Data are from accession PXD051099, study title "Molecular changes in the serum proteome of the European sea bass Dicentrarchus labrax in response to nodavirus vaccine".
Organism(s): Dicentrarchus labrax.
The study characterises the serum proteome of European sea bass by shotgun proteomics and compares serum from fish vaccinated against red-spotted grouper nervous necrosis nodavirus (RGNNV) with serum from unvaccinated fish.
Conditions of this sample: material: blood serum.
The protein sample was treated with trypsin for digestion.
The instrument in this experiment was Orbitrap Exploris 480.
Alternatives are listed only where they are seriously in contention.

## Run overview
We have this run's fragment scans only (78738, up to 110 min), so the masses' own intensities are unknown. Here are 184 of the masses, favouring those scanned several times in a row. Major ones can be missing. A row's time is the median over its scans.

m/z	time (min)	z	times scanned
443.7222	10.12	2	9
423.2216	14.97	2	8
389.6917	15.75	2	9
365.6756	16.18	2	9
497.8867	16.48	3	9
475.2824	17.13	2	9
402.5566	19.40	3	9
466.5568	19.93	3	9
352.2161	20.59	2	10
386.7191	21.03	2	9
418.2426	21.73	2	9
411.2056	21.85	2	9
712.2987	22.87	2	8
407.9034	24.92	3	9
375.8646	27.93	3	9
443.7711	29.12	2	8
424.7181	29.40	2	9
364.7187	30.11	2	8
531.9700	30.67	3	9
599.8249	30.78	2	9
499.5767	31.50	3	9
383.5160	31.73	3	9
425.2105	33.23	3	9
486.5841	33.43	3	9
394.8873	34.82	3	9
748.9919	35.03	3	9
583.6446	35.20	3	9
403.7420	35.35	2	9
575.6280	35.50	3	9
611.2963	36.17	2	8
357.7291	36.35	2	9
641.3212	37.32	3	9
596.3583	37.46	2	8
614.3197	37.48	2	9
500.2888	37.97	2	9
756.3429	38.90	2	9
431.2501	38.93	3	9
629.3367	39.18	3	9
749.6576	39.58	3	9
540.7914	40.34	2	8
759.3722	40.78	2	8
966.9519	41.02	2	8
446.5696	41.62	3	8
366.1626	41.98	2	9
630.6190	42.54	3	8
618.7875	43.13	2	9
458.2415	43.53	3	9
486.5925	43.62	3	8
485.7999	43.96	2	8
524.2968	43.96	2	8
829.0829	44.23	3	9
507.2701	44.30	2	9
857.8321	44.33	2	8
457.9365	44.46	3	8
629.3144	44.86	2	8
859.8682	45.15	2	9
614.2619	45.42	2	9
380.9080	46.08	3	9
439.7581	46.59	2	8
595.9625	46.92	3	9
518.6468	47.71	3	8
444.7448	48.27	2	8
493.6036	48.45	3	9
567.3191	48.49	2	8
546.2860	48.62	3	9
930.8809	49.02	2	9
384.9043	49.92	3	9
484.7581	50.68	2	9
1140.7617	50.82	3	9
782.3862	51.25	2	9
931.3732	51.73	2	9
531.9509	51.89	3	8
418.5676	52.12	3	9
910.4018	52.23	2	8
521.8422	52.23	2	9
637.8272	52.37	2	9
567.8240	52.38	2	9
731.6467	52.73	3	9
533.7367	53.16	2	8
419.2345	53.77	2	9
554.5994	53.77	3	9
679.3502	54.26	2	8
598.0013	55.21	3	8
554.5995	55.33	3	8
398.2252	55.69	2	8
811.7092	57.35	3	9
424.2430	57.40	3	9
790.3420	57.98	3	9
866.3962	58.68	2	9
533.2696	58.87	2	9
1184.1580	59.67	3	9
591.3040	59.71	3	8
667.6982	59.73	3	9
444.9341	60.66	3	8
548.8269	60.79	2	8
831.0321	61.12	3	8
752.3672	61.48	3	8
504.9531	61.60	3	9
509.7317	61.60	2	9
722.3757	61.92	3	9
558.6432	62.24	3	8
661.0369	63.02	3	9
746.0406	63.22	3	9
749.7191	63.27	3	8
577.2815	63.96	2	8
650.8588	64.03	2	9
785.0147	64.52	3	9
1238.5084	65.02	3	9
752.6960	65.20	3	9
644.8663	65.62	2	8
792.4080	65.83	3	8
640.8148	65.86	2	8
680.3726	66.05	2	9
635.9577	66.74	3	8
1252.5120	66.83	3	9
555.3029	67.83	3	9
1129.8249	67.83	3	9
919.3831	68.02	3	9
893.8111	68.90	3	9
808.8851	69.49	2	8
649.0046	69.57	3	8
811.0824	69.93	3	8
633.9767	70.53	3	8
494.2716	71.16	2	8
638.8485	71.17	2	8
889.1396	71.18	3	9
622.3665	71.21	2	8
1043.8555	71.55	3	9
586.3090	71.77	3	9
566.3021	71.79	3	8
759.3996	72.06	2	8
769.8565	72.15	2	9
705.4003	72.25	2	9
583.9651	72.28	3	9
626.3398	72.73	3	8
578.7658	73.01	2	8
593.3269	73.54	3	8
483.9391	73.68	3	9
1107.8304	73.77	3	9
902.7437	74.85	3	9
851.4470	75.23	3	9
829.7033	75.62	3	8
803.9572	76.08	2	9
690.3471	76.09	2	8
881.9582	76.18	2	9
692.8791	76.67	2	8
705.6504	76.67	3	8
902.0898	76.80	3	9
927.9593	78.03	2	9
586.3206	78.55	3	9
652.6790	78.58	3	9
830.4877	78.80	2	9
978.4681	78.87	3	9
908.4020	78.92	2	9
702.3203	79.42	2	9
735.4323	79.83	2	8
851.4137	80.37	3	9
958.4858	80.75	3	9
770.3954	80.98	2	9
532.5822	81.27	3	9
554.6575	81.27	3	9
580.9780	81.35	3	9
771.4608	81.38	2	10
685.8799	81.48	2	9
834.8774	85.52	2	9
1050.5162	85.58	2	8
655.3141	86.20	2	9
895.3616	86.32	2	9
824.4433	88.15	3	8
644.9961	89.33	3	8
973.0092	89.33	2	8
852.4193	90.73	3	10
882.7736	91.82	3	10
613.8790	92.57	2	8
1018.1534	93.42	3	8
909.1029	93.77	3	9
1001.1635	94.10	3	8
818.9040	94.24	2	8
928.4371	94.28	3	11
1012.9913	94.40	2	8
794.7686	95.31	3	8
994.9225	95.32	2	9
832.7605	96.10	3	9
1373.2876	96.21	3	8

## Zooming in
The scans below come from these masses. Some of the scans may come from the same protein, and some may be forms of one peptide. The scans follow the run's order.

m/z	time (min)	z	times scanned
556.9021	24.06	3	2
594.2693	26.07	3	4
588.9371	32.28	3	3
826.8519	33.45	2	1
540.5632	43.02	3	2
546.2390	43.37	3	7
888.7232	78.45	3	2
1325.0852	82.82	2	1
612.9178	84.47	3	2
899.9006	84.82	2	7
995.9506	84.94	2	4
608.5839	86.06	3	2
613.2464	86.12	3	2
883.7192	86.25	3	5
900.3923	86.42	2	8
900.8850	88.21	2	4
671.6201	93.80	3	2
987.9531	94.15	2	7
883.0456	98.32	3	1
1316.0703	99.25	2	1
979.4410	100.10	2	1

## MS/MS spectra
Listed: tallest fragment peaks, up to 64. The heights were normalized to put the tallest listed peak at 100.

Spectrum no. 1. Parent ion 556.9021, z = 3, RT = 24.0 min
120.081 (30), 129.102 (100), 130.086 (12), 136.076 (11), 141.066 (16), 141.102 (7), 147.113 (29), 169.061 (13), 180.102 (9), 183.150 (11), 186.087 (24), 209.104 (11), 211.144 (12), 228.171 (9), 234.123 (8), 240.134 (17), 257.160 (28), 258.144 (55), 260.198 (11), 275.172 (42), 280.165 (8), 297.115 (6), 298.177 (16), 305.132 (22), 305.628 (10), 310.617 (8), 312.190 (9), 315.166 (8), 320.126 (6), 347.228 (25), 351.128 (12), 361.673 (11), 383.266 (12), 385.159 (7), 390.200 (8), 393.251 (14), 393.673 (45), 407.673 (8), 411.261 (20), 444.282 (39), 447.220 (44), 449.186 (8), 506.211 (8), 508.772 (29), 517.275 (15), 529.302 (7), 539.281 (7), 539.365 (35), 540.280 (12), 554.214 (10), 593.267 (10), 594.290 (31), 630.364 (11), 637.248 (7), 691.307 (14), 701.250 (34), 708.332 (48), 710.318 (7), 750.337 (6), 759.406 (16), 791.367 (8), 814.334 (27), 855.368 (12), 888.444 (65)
Match: ANAHC[Carbamidomethyl]M[Oxidation]LM[Oxidation]NFGDQK - 99%
Peak assignments: 129.102 y1-H2O | 258.144 y2-NH3 | 708.332 y6 | 447.220 y4 | 275.172 y2 | 701.250 b6 | 594.290 y5 | 120.081 Imm-F | 147.113 y1 | 257.160 y2-H2O | 814.334 b7 | 186.087 b2 | 691.307 y6-NH3 | 169.061 b2-NH3 | 351.128 b6^2 | 130.086 y1-NH3 | 855.368 y7 | 554.214 b5 | 791.367 y7-CH4SO | 390.200 y3 | 407.673 b7^2 | 637.248 b6-CH4SO | 320.126 int FGD | 750.337 b7-CH4SO

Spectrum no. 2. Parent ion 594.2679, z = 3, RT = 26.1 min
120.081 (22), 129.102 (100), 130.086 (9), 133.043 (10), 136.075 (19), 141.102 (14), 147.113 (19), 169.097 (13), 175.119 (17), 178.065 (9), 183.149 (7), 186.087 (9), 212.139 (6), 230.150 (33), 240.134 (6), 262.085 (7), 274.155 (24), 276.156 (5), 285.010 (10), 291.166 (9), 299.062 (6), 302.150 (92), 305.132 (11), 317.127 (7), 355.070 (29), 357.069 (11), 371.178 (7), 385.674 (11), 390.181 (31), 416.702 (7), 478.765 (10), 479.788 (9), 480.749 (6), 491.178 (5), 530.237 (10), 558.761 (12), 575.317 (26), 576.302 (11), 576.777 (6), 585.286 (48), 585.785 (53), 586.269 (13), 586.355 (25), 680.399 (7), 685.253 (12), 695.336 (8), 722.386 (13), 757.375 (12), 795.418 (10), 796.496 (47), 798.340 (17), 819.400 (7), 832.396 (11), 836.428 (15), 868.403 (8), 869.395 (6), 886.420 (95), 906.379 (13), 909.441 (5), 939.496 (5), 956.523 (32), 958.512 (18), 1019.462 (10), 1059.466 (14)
Match: ANAHC[Carbamidomethyl]MLM[Oxidation]NFGDQKK - 90%
Peak assignments: 129.102 y1-H2O | 575.317 y5 | 120.081 Imm-F | 147.113 y1 | 798.340 b7 | 836.428 y7 | 722.386 y6 | 685.253 b6 | 133.043 Imm-C(cam) | 130.086 y1-NH3 | 186.087 b2 | 819.400 y7-NH3

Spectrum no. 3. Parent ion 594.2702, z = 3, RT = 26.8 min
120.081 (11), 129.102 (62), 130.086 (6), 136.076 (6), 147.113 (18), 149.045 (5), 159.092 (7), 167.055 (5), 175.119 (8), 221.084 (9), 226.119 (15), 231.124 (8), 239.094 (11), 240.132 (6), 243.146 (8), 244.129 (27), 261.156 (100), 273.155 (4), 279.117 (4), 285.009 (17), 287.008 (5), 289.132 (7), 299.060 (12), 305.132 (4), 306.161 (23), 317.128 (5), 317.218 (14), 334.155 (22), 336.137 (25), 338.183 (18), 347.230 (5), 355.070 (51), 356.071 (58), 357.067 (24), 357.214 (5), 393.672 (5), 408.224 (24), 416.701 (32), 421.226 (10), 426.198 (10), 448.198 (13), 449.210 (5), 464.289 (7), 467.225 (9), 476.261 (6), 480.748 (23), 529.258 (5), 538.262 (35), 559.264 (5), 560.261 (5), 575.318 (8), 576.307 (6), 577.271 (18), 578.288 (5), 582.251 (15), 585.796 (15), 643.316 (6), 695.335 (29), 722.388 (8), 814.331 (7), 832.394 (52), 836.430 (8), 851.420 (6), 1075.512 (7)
Same precursor as scan 2. A modification may sit on another residue here, which would move the fragments between the two sites. Shared peaks include that scan's y1, y5, y6 and y7.
Match: ANAHC[Carbamidomethyl]M[Oxidation]LMNFGDQKK - 65% or ANAHC[Carbamidomethyl]MLM[Oxidation]NFGDQKK - 25%
Positional isomers that this scan does not fully resolve.
Peak assignments (first sequence): 129.102 y1-H2O | 147.113 y1 | 120.081 Imm-F | 722.388 y6 | 836.430 y7 | 575.318 y5 | 814.331 b7 | 130.086 y1-NH3

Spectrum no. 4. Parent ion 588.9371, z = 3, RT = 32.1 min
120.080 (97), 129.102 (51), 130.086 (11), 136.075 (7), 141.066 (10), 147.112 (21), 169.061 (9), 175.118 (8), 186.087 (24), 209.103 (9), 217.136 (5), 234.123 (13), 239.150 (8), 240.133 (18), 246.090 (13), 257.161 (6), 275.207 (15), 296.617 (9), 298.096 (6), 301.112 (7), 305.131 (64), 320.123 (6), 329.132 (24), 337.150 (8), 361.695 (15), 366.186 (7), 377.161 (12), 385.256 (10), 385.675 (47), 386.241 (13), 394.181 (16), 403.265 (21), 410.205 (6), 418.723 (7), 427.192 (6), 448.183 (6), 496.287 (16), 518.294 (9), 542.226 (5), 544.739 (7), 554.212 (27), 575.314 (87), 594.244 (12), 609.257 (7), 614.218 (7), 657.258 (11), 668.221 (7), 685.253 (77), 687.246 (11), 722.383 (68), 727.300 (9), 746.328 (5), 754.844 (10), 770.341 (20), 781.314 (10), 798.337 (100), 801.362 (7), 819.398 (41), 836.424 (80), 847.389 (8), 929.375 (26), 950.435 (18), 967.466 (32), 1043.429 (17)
Against scan 2, the neutral mass is about 15.99 Da lighter. The peaks in common include that scan's b2, b6, b7, y1, y5, y6 and y7.
Match: ANAHC[Carbamidomethyl]MLMNFGDQKK - 99%
Peak assignments: 798.337 b7 | 120.080 Imm-F | 575.314 y5 | 836.424 y7 | 685.253 b6 | 722.383 y6 | 129.102 y1-H2O | 819.398 y7-NH3 | 967.466 y8 | 554.212 b5 | 929.375 b8 | 186.087 b2 | 147.112 y1 | 403.265 y3 | 770.341 a7 | 950.435 y8-NH3 | 1043.429 b9 | 394.181 b4 | 275.207 y2 | 361.695 y6^2 | 246.090 int MN | 386.241 y3-NH3 | 657.258 a6 | 130.086 y1-NH3 | 385.256 y3-H2O | 781.314 b7-NH3 | 754.844 y12^2 | 518.294 y4 | 209.103 int AH | 169.061 b2-NH3 | 847.389 y14^2 | 366.186 a4 | 668.221 b6-NH3 | 301.112 int GDQ | 410.205 y7-NH3^2 | 257.161 int QK | 298.096 int HC[Carbamidomethyl] | 320.123 int FGD | 448.183 int FGDQ | 746.328 y12-NH3^2

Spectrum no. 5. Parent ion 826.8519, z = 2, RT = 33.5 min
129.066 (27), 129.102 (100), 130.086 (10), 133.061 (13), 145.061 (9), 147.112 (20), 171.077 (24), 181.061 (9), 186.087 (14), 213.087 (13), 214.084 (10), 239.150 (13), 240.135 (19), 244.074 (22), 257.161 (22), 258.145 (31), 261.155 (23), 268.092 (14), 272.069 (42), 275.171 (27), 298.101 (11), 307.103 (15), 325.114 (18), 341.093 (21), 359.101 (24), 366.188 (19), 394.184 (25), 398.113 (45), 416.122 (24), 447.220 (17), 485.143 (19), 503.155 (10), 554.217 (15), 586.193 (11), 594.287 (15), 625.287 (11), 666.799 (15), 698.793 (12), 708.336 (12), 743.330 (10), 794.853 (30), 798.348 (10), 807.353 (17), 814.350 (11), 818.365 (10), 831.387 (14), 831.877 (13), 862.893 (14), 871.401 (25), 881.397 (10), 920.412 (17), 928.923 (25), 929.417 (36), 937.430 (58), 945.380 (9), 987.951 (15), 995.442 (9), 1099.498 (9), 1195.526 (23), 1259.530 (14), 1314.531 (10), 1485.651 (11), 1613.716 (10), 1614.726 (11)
Relative to scan 1, the neutral mass is about 16.00 Da lighter. Recurring here: that scan's b2, b5, y1, y2, y4, y5 and y6. Moved by the same mass: scan 1's b7 to 798.348.
Match: ANAHC[Carbamidomethyl]MLM[Oxidation]NFGDQK - 85% or ANAHC[Carbamidomethyl]M[Oxidation]LMNFGDQK - 10%
Positional isomers that this scan does not fully resolve.
Peak assignments (first sequence): 129.102 y1-H2O | 258.145 y2-NH3 | 794.853 prec-CH4SO^2 | 275.171 y2 | 394.184 b4 | 1195.526 y10-CH4SO | 257.161 y2-H2O | 147.112 y1 | 366.188 a4 | 447.220 y4 | 594.287 y5 | 666.799 y11-CH4SO^2 | 554.217 b5 | 186.087 b2 | 1259.530 y10 | 708.336 y6 | 698.793 y11^2 | 130.086 y1-NH3 | 798.348 b7 | 1314.531 b12-CH4SO | 1099.498 y9 | 945.380 b8

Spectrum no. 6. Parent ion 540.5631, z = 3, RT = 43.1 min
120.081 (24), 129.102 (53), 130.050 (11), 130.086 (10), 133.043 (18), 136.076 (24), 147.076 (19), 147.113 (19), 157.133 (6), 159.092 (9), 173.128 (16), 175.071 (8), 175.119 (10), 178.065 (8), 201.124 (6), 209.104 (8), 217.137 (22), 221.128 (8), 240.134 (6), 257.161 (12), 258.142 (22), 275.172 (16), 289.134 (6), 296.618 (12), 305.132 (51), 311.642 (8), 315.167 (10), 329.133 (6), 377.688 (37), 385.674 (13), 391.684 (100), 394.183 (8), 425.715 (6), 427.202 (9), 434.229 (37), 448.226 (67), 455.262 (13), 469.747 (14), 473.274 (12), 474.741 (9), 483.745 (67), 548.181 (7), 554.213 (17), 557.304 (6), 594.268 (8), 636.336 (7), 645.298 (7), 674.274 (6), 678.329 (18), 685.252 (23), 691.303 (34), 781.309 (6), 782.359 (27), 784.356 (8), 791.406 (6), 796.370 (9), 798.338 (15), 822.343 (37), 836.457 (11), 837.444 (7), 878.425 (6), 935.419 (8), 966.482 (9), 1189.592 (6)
Compared with scan 5, the neutral mass is about 33.02 Da lighter. Recurring here: that scan's b4, b5, b7, y1 and y2.
Match: ANAHC[Carbamidomethyl]MLMN[Ammonia-loss]FGDQK - 60% or ANAHC[Carbamidomethyl]MLMNFGDQ[Ammonia-loss]K - 5%
Positional isomers that this scan does not fully resolve.
Peak assignments (first sequence): 129.102 y1-H2O | 822.343 y7 | 691.303 y6 | 120.081 Imm-F | 685.252 b6 | 258.142 y2-NH3 | 147.113 y1 | 133.043 Imm-C(cam) | 554.213 b5 | 275.172 y2 | 798.338 b7 | 257.161 y2-H2O | 130.086 y1-NH3 | 394.183 b4 | 935.419 y8 | 674.274 y6-NH3 | 289.134 y5-NH3^2 | 781.309 b7-NH3

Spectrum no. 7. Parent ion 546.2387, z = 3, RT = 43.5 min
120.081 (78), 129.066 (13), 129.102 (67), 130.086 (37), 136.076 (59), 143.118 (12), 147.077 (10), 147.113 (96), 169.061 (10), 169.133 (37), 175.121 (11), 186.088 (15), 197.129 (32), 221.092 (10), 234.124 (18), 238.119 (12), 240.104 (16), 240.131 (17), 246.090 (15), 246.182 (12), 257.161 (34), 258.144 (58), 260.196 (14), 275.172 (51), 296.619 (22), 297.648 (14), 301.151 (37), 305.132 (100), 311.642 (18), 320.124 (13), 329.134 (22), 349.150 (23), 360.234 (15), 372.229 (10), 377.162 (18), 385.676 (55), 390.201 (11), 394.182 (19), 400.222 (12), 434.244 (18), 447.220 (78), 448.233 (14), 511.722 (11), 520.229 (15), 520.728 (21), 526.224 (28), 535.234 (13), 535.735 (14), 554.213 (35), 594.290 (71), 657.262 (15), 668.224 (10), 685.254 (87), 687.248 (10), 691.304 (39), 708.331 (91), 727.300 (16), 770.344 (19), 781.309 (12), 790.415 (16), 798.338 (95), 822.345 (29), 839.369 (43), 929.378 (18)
Against scan 5, this peptide measures about 15.99 Da lighter. Recurring here: scan 5's b4, b5, b7, y1, y2, y4, y5 and y6. Shifted by that mass: scan 5's b8 to 929.378.
Match: ANAHC[Carbamidomethyl]MLMNFGDQK - 99%
Peak assignments: 147.113 y1 | 798.338 b7 | 708.331 y6 | 685.254 b6 | 120.081 Imm-F | 447.220 y4 | 594.290 y5 | 129.102 y1-H2O | 258.144 y2-NH3 | 275.172 y2 | 839.369 y7 | 691.304 y6-NH3 | 130.086 y1-NH3 | 554.213 b5 | 257.161 y2-H2O | 822.345 y7-NH3 | 770.344 a7 | 394.182 b4 | 377.162 b4-NH3 | 929.378 b8 | 246.090 int MN | 186.088 b2 | 657.262 a6 | 297.648 y5^2 | 320.124 int FGD | 781.309 b7-NH3 | 390.201 y3 | 668.224 b6-NH3 | 169.061 b2-NH3

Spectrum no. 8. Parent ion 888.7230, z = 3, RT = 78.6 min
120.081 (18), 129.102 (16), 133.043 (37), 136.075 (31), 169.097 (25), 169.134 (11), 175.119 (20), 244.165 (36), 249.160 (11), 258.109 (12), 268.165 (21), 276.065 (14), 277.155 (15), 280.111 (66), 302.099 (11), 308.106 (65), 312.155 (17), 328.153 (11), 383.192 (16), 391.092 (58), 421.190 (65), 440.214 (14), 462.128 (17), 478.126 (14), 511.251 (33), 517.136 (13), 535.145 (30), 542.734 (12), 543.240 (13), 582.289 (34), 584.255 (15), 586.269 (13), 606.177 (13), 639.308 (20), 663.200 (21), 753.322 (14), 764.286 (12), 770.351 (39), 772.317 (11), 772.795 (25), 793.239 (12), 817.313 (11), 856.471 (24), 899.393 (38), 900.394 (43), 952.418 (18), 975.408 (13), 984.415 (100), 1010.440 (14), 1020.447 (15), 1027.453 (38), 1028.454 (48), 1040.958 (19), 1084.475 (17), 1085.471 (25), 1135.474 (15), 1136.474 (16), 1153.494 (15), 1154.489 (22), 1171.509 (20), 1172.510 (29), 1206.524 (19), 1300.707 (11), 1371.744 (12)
Match: C[Carbamidomethyl]FIYIPTEM[Oxidation]TWADAEKNC[Carbamidomethyl]QDR - 90%
Peak assignments: 984.415 y16^2 | 280.111 a2 | 421.190 b3 | 308.106 b2 | 133.043 a1 | 136.075 Imm-Y | 1154.489 b9-H2O iso1 | 175.119 y1 | 1171.509 b9 | 1040.958 y17^2 | 1206.524 y10 | 120.081 Imm-F | 952.418 y16-CH4SO^2 | 1136.474 y9 iso1 | 1135.474 y9 | 1153.494 b9-H2O | 584.255 b4 | 1020.447 y8 | 975.408 y16-H2O^2 | 258.109 int ADA

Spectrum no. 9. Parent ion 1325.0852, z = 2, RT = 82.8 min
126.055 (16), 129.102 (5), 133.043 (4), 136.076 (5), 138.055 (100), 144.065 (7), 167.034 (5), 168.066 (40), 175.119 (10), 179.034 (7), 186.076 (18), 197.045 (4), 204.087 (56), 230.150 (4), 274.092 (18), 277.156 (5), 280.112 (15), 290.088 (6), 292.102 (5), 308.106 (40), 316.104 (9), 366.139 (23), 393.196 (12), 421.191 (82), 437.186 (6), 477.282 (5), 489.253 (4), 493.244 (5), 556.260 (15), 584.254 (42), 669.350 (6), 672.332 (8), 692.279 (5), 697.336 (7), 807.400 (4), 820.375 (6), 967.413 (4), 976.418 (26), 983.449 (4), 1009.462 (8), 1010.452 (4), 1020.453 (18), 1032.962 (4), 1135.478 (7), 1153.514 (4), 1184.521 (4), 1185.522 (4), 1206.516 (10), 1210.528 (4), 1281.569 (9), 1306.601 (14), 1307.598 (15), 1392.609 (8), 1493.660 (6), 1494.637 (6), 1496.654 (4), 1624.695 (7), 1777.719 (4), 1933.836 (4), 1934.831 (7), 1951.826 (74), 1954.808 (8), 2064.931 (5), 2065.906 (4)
Match: C[Carbamidomethyl]FIYIPTEMTWADAEKNC[Carbamidomethyl]QDR picked at isotope +1 - 99%
Peak assignments: 421.191 b3 | 1951.826 y16 | 584.254 b4 | 308.106 b2 | 976.418 y16^2 | 1020.453 y8 | 280.112 a2 | 556.260 a4 | 393.196 a3 | 1206.516 y10 | 175.119 y1 | 1392.609 y11 | 697.336 b5 | 1624.695 y13 | 1135.478 y9 | 820.375 y6 | 136.076 Imm-Y | 277.156 int IY | 692.279 y5 | 133.043 a1 | 1032.962 y17^2 | 967.413 y16-H2O^2

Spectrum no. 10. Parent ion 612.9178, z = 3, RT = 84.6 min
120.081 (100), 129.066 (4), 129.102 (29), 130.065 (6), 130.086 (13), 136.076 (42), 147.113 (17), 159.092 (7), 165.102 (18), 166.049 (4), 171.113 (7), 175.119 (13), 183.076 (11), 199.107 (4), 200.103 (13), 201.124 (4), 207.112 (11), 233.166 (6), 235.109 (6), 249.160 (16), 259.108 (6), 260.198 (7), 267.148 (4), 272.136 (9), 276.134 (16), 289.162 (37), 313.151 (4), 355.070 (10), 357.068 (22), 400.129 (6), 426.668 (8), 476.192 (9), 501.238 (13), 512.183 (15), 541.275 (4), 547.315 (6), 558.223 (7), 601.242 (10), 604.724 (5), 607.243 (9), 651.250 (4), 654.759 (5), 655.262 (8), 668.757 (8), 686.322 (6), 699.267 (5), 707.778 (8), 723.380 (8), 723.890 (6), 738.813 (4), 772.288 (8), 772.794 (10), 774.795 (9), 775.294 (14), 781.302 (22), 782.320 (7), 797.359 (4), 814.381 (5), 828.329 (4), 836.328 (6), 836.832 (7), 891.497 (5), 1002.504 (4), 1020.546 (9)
Match: FQFNFWDQGQPDNR plus a calcium ion in place of two protons (+37.947 Da), site not determined - 90%
Peak assignments: 120.081 Imm-F | 289.162 y2 | 276.134 b2 | 175.119 y1 | 501.238 y4 | 772.794 y12-NH3^2 | 272.136 y2-NH3 | 607.243 prec-NH3^3 | 707.778 y11^2 | 836.832 y13-NH3^2 | 159.092 Imm-W | 259.108 b2-NH3 | 686.322 y6 | 836.328 y13-H2O^2 | 814.381 y7 | 699.267 y11-NH3^2 | 797.359 y7-NH3

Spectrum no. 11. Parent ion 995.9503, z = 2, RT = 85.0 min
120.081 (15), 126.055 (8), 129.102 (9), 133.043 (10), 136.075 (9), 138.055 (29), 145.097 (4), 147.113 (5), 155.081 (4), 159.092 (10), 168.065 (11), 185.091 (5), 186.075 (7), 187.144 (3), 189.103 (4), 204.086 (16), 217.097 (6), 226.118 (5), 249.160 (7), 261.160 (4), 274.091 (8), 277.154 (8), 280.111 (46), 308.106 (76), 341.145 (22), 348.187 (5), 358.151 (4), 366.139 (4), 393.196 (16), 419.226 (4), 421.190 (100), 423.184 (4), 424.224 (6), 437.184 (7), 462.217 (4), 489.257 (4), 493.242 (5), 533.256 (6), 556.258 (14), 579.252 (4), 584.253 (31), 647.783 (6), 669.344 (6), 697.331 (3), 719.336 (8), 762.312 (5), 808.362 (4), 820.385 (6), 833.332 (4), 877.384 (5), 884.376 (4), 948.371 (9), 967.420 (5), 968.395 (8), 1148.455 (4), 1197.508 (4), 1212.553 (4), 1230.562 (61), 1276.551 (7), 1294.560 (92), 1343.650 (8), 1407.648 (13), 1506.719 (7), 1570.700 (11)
Relative to scan 8, the neutral mass is about 673.26 Da lighter. Recurring here: that scan's b2, b3 and b4. Moved by the same mass, divided by the ion's charge: scan 8's y9 to 462.217 (y4 here), y10 to 533.256 (y5 here), y16^2 to 647.783 (y11^2 here).
Match: C[Carbamidomethyl]FIYIPTEM[Oxidation]TWADAEK - 99%
Peak assignments: 421.190 b3 | 1294.560 y11 | 308.106 b2 | 1230.562 y11-CH4SO | 280.111 a2 | 584.253 b4 | 393.196 a3 | 120.081 Imm-F | 556.258 a4 | 1407.648 y12 | 1570.700 y13 | 133.043 a1 | 159.092 Imm-W | 136.075 Imm-Y | 129.102 y1-H2O | 277.154 int IY | 1343.650 y12-CH4SO | 719.336 y6 | 1506.719 y13-CH4SO | 249.160 int IY-CO | 1276.551 y11-H2O | 647.783 y11^2 | 533.256 y5 | 820.385 y7 | 424.224 int FIY | 669.344 a5 | 147.113 y1 | 967.420 y8 | 762.312 int PTEM[Oxidation]TW | 261.160 int FI | 462.217 y4 | 1197.508 y10 | 697.331 b5

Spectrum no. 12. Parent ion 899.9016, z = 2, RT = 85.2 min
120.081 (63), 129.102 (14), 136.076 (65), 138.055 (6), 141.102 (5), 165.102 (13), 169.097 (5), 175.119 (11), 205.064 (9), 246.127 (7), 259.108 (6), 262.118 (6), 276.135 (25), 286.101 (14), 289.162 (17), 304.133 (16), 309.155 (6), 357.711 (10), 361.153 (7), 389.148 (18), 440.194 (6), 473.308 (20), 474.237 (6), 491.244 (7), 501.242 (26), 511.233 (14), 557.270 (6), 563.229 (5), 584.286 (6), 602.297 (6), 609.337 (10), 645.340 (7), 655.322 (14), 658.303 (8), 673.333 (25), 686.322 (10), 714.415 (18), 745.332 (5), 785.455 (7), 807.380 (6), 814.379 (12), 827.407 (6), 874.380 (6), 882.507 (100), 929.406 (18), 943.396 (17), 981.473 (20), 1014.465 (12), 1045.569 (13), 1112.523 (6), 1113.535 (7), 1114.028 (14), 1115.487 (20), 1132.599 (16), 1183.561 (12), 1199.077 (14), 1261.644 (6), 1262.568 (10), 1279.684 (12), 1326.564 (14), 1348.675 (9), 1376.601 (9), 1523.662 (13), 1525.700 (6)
Compared with scan 10, the neutral mass is about 37.94 Da lighter. Recurring here: that scan's b2, y1, y2, y4, y6 and y7.
Match: FQFNFWDQGQPDNR - 99%
Peak assignments: 120.081 Imm-F | 501.242 y4 | 276.135 b2 | 1115.487 y9 | 929.406 y8 | 289.162 y2 | 1523.662 y12 | 814.379 y7 | 175.119 y1 | 686.322 y6 | 1376.601 y11 | 259.108 b2-NH3 | 563.229 int NFWD

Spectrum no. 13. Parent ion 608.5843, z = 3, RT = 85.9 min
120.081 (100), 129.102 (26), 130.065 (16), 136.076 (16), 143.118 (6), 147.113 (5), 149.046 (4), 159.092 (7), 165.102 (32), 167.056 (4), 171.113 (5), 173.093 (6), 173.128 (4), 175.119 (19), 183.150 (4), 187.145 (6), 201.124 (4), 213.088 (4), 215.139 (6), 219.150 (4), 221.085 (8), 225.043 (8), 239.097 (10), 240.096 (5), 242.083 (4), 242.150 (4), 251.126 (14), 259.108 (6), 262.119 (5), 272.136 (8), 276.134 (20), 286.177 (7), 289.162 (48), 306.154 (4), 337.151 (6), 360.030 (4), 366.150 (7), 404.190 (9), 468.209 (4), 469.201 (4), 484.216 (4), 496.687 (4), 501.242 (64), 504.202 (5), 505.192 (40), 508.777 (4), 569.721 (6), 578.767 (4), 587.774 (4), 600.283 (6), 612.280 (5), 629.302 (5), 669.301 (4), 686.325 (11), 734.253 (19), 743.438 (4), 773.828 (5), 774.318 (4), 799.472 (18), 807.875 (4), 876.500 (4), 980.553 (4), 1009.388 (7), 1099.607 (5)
Match: FQFNFWDEGQPDNR plus an aluminium ion in place of three protons (+23.958 Da), site not determined - 90%
Peak assignments: 120.081 Imm-F | 501.242 y4 | 289.162 y2 | 276.134 b2 | 175.119 y1 | 251.126 y4^2 | 686.325 y6 | 404.190 y3 | 272.136 y2-NH3 | 159.092 Imm-W | 1009.388 b7 | 259.108 b2-NH3 | 629.302 y5 | 262.119 int FN | 612.280 y5-NH3 | 484.216 y4-NH3 | 669.301 y6-NH3 | 306.154 y5-H2O^2 | 213.088 int PD

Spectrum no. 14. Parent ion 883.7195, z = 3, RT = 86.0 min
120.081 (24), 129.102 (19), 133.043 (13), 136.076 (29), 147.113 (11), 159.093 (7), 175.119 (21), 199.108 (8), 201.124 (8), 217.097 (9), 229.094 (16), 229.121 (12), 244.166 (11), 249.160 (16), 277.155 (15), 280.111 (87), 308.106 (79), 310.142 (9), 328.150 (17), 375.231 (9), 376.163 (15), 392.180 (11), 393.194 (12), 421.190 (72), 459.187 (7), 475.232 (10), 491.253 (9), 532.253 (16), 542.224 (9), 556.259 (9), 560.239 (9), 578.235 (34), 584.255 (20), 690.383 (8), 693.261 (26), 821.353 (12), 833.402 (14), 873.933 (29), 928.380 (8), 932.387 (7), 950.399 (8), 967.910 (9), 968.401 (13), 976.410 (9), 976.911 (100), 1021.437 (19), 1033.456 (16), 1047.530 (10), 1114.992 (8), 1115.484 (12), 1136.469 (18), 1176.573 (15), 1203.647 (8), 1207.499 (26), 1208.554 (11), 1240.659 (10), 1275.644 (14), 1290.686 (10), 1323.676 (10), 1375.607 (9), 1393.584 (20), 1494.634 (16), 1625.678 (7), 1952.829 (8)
Relative to scan 8, the neutral mass is about 15.01 Da lighter. The peaks in common include that scan's b2, b3, b4 and y1. Moved by the same mass, divided by the ion's charge: scan 8's y16^2 to 976.911, y17^2 to 1033.456.
Match: C[Carbamidomethyl]FIYIPTEMTWADAEKN[Deamidated]C[Carbamidomethyl]QDR - 98%
Peak assignments: 976.911 y16^2 | 280.111 a2 | 308.106 b2 | 421.190 b3 | 578.235 y4 | 136.076 Imm-Y | 693.261 y5 | 1207.499 y10 | 120.081 Imm-F | 175.119 y1 | 584.255 b4 | 1393.584 y11 | 1021.437 y8 | 1136.469 y9 | 328.150 int PTE | 1033.456 y17^2 | 1494.634 y12 | 249.160 int IY-CO | 277.155 int IY | 133.043 a1 | 968.401 y16-NH3^2 | 1115.484 y18^2 iso1 | 393.194 a3 | 821.353 y6 | 560.239 int PTEMT | 967.910 y16-H2O^2 | 310.142 int PTE-H2O | 556.259 a4 | 1114.992 y18^2 | 199.108 int PT | 1952.829 y16 | 928.380 y15^2 | 950.399 y7 | 159.093 Imm-W | 1625.678 y13 | 932.387 y7-H2O

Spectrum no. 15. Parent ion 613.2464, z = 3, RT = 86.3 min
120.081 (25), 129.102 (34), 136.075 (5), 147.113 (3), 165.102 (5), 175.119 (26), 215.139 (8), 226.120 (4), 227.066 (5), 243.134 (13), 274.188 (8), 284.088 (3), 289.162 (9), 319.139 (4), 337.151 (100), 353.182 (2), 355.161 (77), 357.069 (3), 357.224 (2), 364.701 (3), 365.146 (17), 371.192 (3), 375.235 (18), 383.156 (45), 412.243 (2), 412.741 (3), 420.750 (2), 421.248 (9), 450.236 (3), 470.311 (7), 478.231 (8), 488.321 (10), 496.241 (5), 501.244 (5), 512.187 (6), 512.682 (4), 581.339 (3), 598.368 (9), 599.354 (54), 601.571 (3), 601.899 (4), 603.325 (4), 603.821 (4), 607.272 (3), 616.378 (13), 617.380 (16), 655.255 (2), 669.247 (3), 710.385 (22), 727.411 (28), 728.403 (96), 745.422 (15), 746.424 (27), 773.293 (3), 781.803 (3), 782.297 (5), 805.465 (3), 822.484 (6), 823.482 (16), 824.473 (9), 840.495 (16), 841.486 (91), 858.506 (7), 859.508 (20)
Match: no peptide assigned

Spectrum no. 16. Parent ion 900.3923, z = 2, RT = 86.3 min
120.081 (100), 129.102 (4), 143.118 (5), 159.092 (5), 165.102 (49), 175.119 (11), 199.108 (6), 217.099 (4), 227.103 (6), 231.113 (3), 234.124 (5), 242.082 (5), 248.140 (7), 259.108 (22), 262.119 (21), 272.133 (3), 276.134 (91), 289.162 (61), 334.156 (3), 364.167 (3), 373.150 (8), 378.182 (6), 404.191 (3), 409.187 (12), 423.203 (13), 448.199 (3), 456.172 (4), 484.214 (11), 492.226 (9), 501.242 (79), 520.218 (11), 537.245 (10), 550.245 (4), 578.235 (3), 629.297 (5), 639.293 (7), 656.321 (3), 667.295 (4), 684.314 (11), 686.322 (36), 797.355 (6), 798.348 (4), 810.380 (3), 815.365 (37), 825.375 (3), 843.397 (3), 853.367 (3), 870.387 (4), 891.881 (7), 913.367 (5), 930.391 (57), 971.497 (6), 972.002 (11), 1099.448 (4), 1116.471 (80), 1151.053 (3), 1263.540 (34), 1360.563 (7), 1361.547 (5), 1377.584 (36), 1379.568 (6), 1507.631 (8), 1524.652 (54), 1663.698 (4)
Relative to scan 13, the neutral mass is about 23.96 Da lighter. Shared peaks include that scan's b2, y1, y2, y3, y4, y5 and y6.
Match: FQFNFWDEGQPDNR - 99%
Peak assignments: 120.081 Imm-F | 276.134 b2 | 1116.471 y9 | 501.242 y4 | 289.162 y2 | 930.391 y8 | 1524.652 y12 | 815.365 y7 | 1377.584 y11 | 686.322 y6 | 1263.540 y10 | 259.108 b2-NH3 | 262.119 int FN | 423.203 b3 | 409.187 int FNF | 520.218 b4-NH3 | 175.119 y1 | 484.214 y4-NH3 | 684.314 b5 | 537.245 b4 | 1507.631 y12-NH3 | 891.881 prec-NH3^2 | 248.140 a2 | 1360.563 y11-NH3 | 797.355 y7-H2O | 1379.568 b11-NH3 | 159.092 Imm-W | 234.124 int FN-CO | 913.367 y8-NH3 | 629.297 y5 | 1099.448 y9-NH3 | 870.387 b6 | 272.133 y2-NH3 | 656.321 a5 | 853.367 b6-NH3 | 448.199 int NFW | 404.191 y3 | 334.156 int FW

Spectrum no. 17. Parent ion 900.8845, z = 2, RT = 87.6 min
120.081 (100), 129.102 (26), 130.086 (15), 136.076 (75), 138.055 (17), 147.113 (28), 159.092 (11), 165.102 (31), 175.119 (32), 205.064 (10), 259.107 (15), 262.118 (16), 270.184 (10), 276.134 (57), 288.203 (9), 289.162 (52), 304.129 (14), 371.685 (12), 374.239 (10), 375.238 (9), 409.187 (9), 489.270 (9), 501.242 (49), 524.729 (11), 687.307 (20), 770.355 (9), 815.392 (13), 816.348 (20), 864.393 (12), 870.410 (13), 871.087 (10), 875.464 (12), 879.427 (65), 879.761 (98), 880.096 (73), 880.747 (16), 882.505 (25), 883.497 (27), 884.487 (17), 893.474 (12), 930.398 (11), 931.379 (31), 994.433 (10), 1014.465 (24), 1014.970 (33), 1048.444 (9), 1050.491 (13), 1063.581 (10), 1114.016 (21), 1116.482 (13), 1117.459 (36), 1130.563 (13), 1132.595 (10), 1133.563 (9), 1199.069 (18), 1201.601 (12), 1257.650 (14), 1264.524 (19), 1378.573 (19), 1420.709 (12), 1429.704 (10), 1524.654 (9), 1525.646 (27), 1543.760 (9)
Compared with scan 16, this peptide measures about 0.98 Da heavier. The peaks in common include that scan's b2, y1, y2 and y4. Moved by the same mass: scan 16's y6 to 687.307, y7 to 816.348, y8 to 931.379, y9 to 1117.459, y10 to 1264.524.
Match: FQFNFWDEGQ[Deamidated]PDNR - 98%
Peak assignments: 120.081 Imm-F | 276.134 b2 | 289.162 y2 | 501.242 y4 | 1117.459 y9 | 175.119 y1 | 931.379 y8 | 1525.646 y12 | 687.307 y6 | 816.348 y7 | 1264.524 y10 | 1378.573 y11 | 259.107 b2-NH3 | 159.092 Imm-W | 409.187 int FNF

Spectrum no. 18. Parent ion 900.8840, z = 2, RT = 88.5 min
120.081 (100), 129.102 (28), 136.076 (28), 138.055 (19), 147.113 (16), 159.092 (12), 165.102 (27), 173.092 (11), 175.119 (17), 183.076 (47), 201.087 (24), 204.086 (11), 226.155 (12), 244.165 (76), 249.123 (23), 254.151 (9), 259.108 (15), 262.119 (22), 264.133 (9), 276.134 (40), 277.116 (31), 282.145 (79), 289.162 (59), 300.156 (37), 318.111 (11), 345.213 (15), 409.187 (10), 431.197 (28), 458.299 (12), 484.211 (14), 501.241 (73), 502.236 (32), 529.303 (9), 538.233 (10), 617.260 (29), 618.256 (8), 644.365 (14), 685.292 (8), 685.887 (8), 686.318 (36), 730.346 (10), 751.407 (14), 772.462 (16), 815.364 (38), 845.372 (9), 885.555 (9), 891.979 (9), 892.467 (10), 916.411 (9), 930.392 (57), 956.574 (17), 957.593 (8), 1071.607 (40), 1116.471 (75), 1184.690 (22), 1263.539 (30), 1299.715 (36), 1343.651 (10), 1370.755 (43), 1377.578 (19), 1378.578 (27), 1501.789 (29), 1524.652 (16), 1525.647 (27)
Same precursor as scan 17. A modification may sit on another residue here, which would move the fragments between the two sites. The peaks in common include that scan's b2, y1, y2, y4, y11 and y12.
Match: FQFN[Deamidated]FWDEGQPDNR - 90% or FQ[Deamidated]FNFWDEGQPDNR - 5%
Positional isomers that this scan does not fully resolve.
Peak assignments (first sequence): 120.081 Imm-F | 1116.471 y9 | 501.241 y4 | 289.162 y2 | 930.392 y8 | 276.134 b2 | 815.364 y7 | 686.318 y6 | 1263.539 y10 | 1378.578 y11 | 1525.647 y12 | 175.119 y1 | 259.108 b2-NH3 | 484.211 y4-NH3 | 159.092 Imm-W | 538.233 b4 | 685.292 b5

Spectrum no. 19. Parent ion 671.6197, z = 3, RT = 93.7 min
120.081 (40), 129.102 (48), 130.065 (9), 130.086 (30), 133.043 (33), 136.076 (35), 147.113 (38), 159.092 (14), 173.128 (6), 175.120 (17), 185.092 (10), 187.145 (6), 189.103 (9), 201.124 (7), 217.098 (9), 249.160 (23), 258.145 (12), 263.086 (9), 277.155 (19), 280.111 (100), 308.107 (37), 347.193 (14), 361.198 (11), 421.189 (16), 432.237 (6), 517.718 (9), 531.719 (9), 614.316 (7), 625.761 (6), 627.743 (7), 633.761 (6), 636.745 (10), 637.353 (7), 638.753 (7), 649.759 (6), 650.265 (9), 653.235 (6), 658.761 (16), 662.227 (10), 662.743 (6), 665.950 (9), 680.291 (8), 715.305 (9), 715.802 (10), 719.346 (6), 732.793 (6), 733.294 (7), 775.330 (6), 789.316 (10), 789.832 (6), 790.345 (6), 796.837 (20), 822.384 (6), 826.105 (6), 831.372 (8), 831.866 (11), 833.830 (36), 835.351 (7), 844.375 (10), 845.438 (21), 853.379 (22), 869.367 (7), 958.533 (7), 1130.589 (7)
Match: C[Carbamidomethyl]FIYIPTEMTWADAEK + a calcium ion in place of two protons (+37.947 Da) (site open) - 40%
Peak assignments: 280.111 a2 | 129.102 y1-H2O | 120.081 Imm-F | 147.113 y1 | 308.107 b2 | 136.076 Imm-Y | 133.043 a1 | 130.086 y1-NH3 | 249.160 int IY-CO | 853.379 y14^2 | 796.837 y13^2 | 277.155 int IY | 658.761 y11^2 | 421.189 b3 | 347.193 y3 | 159.092 Imm-W | 258.145 y2-H2O | 715.802 y12^2 iso1 | 844.375 y14-H2O^2 | 715.305 y12^2 | 650.265 y11-H2O^2 iso1 | 665.950 prec-NH3^3 | 649.759 y11-H2O^2

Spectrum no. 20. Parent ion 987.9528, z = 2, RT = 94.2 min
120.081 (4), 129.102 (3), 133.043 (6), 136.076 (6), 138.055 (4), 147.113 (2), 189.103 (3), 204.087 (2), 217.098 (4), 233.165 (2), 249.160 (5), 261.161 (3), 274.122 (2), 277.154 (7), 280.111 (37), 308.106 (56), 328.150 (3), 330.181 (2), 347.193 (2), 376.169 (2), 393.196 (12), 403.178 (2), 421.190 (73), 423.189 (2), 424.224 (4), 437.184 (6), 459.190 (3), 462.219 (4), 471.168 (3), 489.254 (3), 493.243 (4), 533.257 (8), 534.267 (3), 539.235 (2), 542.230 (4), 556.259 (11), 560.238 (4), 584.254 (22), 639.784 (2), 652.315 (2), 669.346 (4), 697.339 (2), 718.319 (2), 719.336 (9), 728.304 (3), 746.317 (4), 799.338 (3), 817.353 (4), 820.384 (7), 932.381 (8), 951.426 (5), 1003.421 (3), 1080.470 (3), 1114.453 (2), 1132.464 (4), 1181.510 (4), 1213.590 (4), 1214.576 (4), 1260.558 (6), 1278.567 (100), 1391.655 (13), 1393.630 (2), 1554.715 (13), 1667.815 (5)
Against scan 11, this peptide measures about 15.99 Da lighter. Recurring here: that scan's b3, b4, b5, y1, y4, y5, y6 and y7. Moved by the same mass, divided by the ion's charge: that scan's y8 to 951.426, y10 to 1181.510, y11 to 1278.567, y11^2 to 639.784, y12 to 1391.655.
Match: C[Carbamidomethyl]FIYIPTEMTWADAEK - 99%
Peak assignments: 1278.567 y11 | 421.190 b3 | 308.106 b2 | 280.111 a2 | 584.254 b4 | 1554.715 y13 | 1391.655 y12 | 393.196 a3 | 556.259 a4 | 719.336 y6 | 533.257 y5 | 820.384 y7 | 277.154 int IY | 133.043 a1 | 1260.558 y11-H2O | 136.076 Imm-Y | 951.426 y8 | 249.160 int IY-CO | 424.224 int FIY | 120.081 Imm-F | 669.346 a5 | 462.219 y4 | 560.238 int PTEMT | 746.317 int PTEMTW | 1181.510 y10 | 459.190 int PTEM | 328.150 int PTE | 1080.470 y9 | 129.102 y1-H2O | 261.161 int FI | 697.339 b5 | 347.193 y3 | 147.113 y1 | 403.178 b3-H2O | 639.784 y11^2 | 233.165 int FI-CO

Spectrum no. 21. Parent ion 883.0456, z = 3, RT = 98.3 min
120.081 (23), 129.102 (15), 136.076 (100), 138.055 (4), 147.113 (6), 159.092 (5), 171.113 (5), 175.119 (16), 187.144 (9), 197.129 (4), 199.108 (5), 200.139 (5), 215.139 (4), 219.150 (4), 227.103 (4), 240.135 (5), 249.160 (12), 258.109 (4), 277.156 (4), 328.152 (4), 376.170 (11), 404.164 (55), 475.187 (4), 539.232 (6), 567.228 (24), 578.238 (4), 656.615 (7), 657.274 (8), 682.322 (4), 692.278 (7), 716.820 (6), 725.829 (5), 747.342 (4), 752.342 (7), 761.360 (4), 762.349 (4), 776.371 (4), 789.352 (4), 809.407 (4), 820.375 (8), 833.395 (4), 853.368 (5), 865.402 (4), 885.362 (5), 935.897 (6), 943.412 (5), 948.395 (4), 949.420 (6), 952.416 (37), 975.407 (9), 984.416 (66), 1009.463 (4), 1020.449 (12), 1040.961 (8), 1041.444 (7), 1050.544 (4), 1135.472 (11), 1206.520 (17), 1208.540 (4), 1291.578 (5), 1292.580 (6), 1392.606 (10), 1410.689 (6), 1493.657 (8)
Relative to scan 8, this peptide measures about 17.03 Da lighter. Recurring here: scan 8's y1, y8, y9, y10, y16^2 and y17^2. Shifted by that mass: scan 8's b3 to 404.164, b4 to 567.228.
Match: C[Pyro-carbamidomethyl]FIYIPTEM[Oxidation]TWADAEKNC[Carbamidomethyl]QDR - 70%
Peak assignments: 136.076 Imm-Y | 984.416 y16^2 | 404.164 b3 | 952.416 y16-CH4SO^2 | 567.228 b4 | 120.081 Imm-F | 1206.520 y10 | 175.119 y1 | 1020.449 y8 | 249.160 int IY-CO | 1135.472 y9 | 376.170 a3 | 1392.606 y11 | 975.407 y16-H2O^2 | 1040.961 y17^2 | 820.375 y6 | 1493.657 y12 | 692.278 y5 | 935.897 y15^2 | 539.232 a4 | 949.420 y7 | 885.362 y14^2 | 199.108 int PT | 171.113 int PT-CO | 853.368 y14-CH4SO^2 | 159.092 Imm-W | 277.156 int IY | 258.109 int ADA | 328.152 int PTE | 475.187 int PTEM[Oxidation] | 578.238 y4

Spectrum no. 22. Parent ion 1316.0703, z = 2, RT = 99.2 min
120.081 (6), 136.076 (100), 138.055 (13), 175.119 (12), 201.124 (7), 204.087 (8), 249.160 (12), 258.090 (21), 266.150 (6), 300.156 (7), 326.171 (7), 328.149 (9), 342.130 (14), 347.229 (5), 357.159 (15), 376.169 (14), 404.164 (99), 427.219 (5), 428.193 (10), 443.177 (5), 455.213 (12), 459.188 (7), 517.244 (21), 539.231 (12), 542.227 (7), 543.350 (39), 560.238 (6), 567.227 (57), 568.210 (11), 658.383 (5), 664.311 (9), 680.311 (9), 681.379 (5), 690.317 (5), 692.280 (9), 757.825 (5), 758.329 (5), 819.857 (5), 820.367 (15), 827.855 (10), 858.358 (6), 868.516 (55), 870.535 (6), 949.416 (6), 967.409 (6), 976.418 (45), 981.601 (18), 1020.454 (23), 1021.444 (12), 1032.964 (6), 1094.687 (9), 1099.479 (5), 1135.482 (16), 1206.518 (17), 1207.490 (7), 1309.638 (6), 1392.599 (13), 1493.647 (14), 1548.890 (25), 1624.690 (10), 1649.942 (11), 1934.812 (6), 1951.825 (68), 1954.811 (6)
Against scan 8, the neutral mass is about 33.02 Da lighter. Recurring here: scan 8's y1, y8, y9 and y10.
Match: C[Pyro-carbamidomethyl]FIYIPTEMTWADAEKNC[Carbamidomethyl]QDR - 70%
Peak assignments: 136.076 Imm-Y | 404.164 b3 | 1951.825 y16 | 567.227 b4 | 976.418 y16^2 | 1020.454 y8 | 1206.518 y10 | 1135.482 y9 | 820.367 y6 | 1493.647 y12 | 376.169 a3 | 1392.599 y11 | 175.119 y1 | 539.231 a4 | 1624.690 y13 | 692.280 y5 | 680.311 b5 | 328.149 int PTE | 459.188 int PTEM | 1934.812 y16-NH3 | 1032.964 y17^2 | 560.238 int PTEMT | 120.081 Imm-F | 967.409 y16-H2O^2 | 949.416 y7

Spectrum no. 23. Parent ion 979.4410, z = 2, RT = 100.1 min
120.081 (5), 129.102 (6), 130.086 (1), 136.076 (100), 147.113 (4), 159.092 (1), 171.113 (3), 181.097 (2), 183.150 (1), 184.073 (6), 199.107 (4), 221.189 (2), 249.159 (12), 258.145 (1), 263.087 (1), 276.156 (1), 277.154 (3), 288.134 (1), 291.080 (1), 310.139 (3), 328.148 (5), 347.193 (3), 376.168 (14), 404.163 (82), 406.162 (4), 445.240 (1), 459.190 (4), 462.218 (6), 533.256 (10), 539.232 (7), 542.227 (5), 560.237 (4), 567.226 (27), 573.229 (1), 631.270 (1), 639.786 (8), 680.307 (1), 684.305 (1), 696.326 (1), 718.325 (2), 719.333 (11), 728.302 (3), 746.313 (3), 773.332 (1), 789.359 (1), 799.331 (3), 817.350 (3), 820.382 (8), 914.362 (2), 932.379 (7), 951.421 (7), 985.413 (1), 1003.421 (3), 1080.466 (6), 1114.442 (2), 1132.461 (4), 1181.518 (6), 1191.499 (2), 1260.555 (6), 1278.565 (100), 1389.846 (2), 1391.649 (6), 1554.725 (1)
Compared with scan 20, the neutral mass is about 17.02 Da lighter. Recurring here: scan 20's y7, y8, y9, y10, y11, y11^2, y12 and y13. Shifted by that mass: that scan's b2 to 291.080, b3 to 404.163, b4 to 567.226, b5 to 680.307.
Match: C[Pyro-carbamidomethyl]FIYIPTEMTWADAEK - 75%
Peak assignments: 136.076 Imm-Y | 1278.565 y11 | 404.163 b3 | 567.226 b4 | 376.168 a3 | 249.159 int IY-CO | 719.333 y6 | 533.256 y5 | 639.786 y11^2 | 820.382 y7 | 951.421 y8 | 539.232 a4 | 1260.555 y11-H2O | 129.102 y1-H2O | 1391.649 y12 | 1181.518 y10 | 1080.466 y9 | 462.218 y4 | 328.148 int PTE | 120.081 Imm-F | 560.237 int PTEMT | 459.190 int PTEM | 147.113 y1 | 199.107 int PT | 746.313 int PTEMTW | 310.139 int PTE-H2O | 347.193 y3 | 277.154 int IY | 171.113 int PT-CO | 181.097 int PT-H2O | 159.092 Imm-W | 631.270 y11-NH3^2 | 291.080 b2 | 680.307 b5 | 263.087 a2 | 696.326 y12^2 | 276.156 y2 | 258.145 y2-H2O | 288.134 int TW | 130.086 y1-NH3 | 1554.725 y13

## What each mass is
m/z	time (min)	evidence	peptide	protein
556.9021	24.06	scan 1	ANAHC[Carbamidomethyl]M[Oxidation]LM[Oxidation]NFGDQK	C-type lectin domain-containing protein (A0A8P4GFC2)
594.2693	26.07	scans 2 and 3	ANAHC[Carbamidomethyl]MLM[Oxidation]NFGDQKK	C-type lectin domain-containing protein (A0A8P4GFC2)
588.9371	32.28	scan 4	ANAHC[Carbamidomethyl]MLMNFGDQKK	C-type lectin domain-containing protein (A0A8P4GFC2)
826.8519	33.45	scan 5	ANAHC[Carbamidomethyl]MLM[Oxidation]NFGDQK (site uncertain)	C-type lectin domain-containing protein (A0A8P4GFC2)
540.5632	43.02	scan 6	ANAHC[Carbamidomethyl]MLMN[Ammonia-loss]FGDQK (uncertain)	C-type lectin domain-containing protein (A0A8P4GFC2), if the peptide is right
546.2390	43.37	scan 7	ANAHC[Carbamidomethyl]MLMNFGDQK	C-type lectin domain-containing protein (A0A8P4GFC2)
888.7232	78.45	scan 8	C[Carbamidomethyl]FIYIPTEM[Oxidation]TWADAEKNC[Carbamidomethyl]QDR	C-type lectin domain-containing protein (A0A8P4GFC2)
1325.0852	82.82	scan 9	C[Carbamidomethyl]FIYIPTEMTWADAEKNC[Carbamidomethyl]QDR picked at isotope +1	C-type lectin domain-containing protein (A0A8P4GFC2)
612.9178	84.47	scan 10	FQFNFWDQGQPDNR + a calcium ion in place of two protons (+37.947 Da) (site open)	C-type lectin domain-containing protein (A0A8P4GFC2)
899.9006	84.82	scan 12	FQFNFWDQGQPDNR	C-type lectin domain-containing protein (A0A8P4GFC2)
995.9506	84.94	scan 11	C[Carbamidomethyl]FIYIPTEM[Oxidation]TWADAEK	C-type lectin domain-containing protein (A0A8P4GFC2)
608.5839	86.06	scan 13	FQFNFWDEGQPDNR with an aluminium ion in place of three protons (+23.958 Da); the site is not settled	C-type lectin domain-containing protein (A0A8P4GFC2) (or a close relative)
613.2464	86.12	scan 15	unassigned	-
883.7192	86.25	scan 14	C[Carbamidomethyl]FIYIPTEMTWADAEKN[Deamidated]C[Carbamidomethyl]QDR	C-type lectin domain-containing protein (A0A8P4GFC2)
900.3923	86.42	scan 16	FQFNFWDEGQPDNR	C-type lectin domain-containing protein (A0A8P4GFC2) (or a close relative)
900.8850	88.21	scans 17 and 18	FQFNFWDEGQ[Deamidated]PDNR	C-type lectin domain-containing protein (A0A8P4GFC2) (or a close relative)
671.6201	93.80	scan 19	C[Carbamidomethyl]FIYIPTEMTWADAEK, carrying a calcium ion in place of two protons (+37.947 Da) at an undetermined site (only a guess)	C-type lectin domain-containing protein (A0A8P4GFC2), if the peptide is right
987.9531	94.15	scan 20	C[Carbamidomethyl]FIYIPTEMTWADAEK	C-type lectin domain-containing protein (A0A8P4GFC2)
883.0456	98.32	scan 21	C[Pyro-carbamidomethyl]FIYIPTEM[Oxidation]TWADAEKNC[Carbamidomethyl]QDR (uncertain)	C-type lectin domain-containing protein (A0A8P4GFC2), if the peptide is right
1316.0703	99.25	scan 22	C[Pyro-carbamidomethyl]FIYIPTEMTWADAEKNC[Carbamidomethyl]QDR (uncertain)	C-type lectin domain-containing protein (A0A8P4GFC2), if the peptide is right
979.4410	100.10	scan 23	C[Pyro-carbamidomethyl]FIYIPTEMTWADAEK (uncertain)	C-type lectin domain-containing protein (A0A8P4GFC2), if the peptide is right

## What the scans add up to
- Scans 1, 2, 3, 4, 5, 7, 8, 9, 10, 11, 12, 13, 14, 16, 17, 18 and 20: 6 peptides of C-type lectin domain-containing protein (LOC127363565, A0A8P4GFC2). These scans cover residues 55-75 and 126-154 of its 172 residues. 1 of the peptides could also come from a close relative. Scans 6, 19, 21, 22 and 23 may belong here too.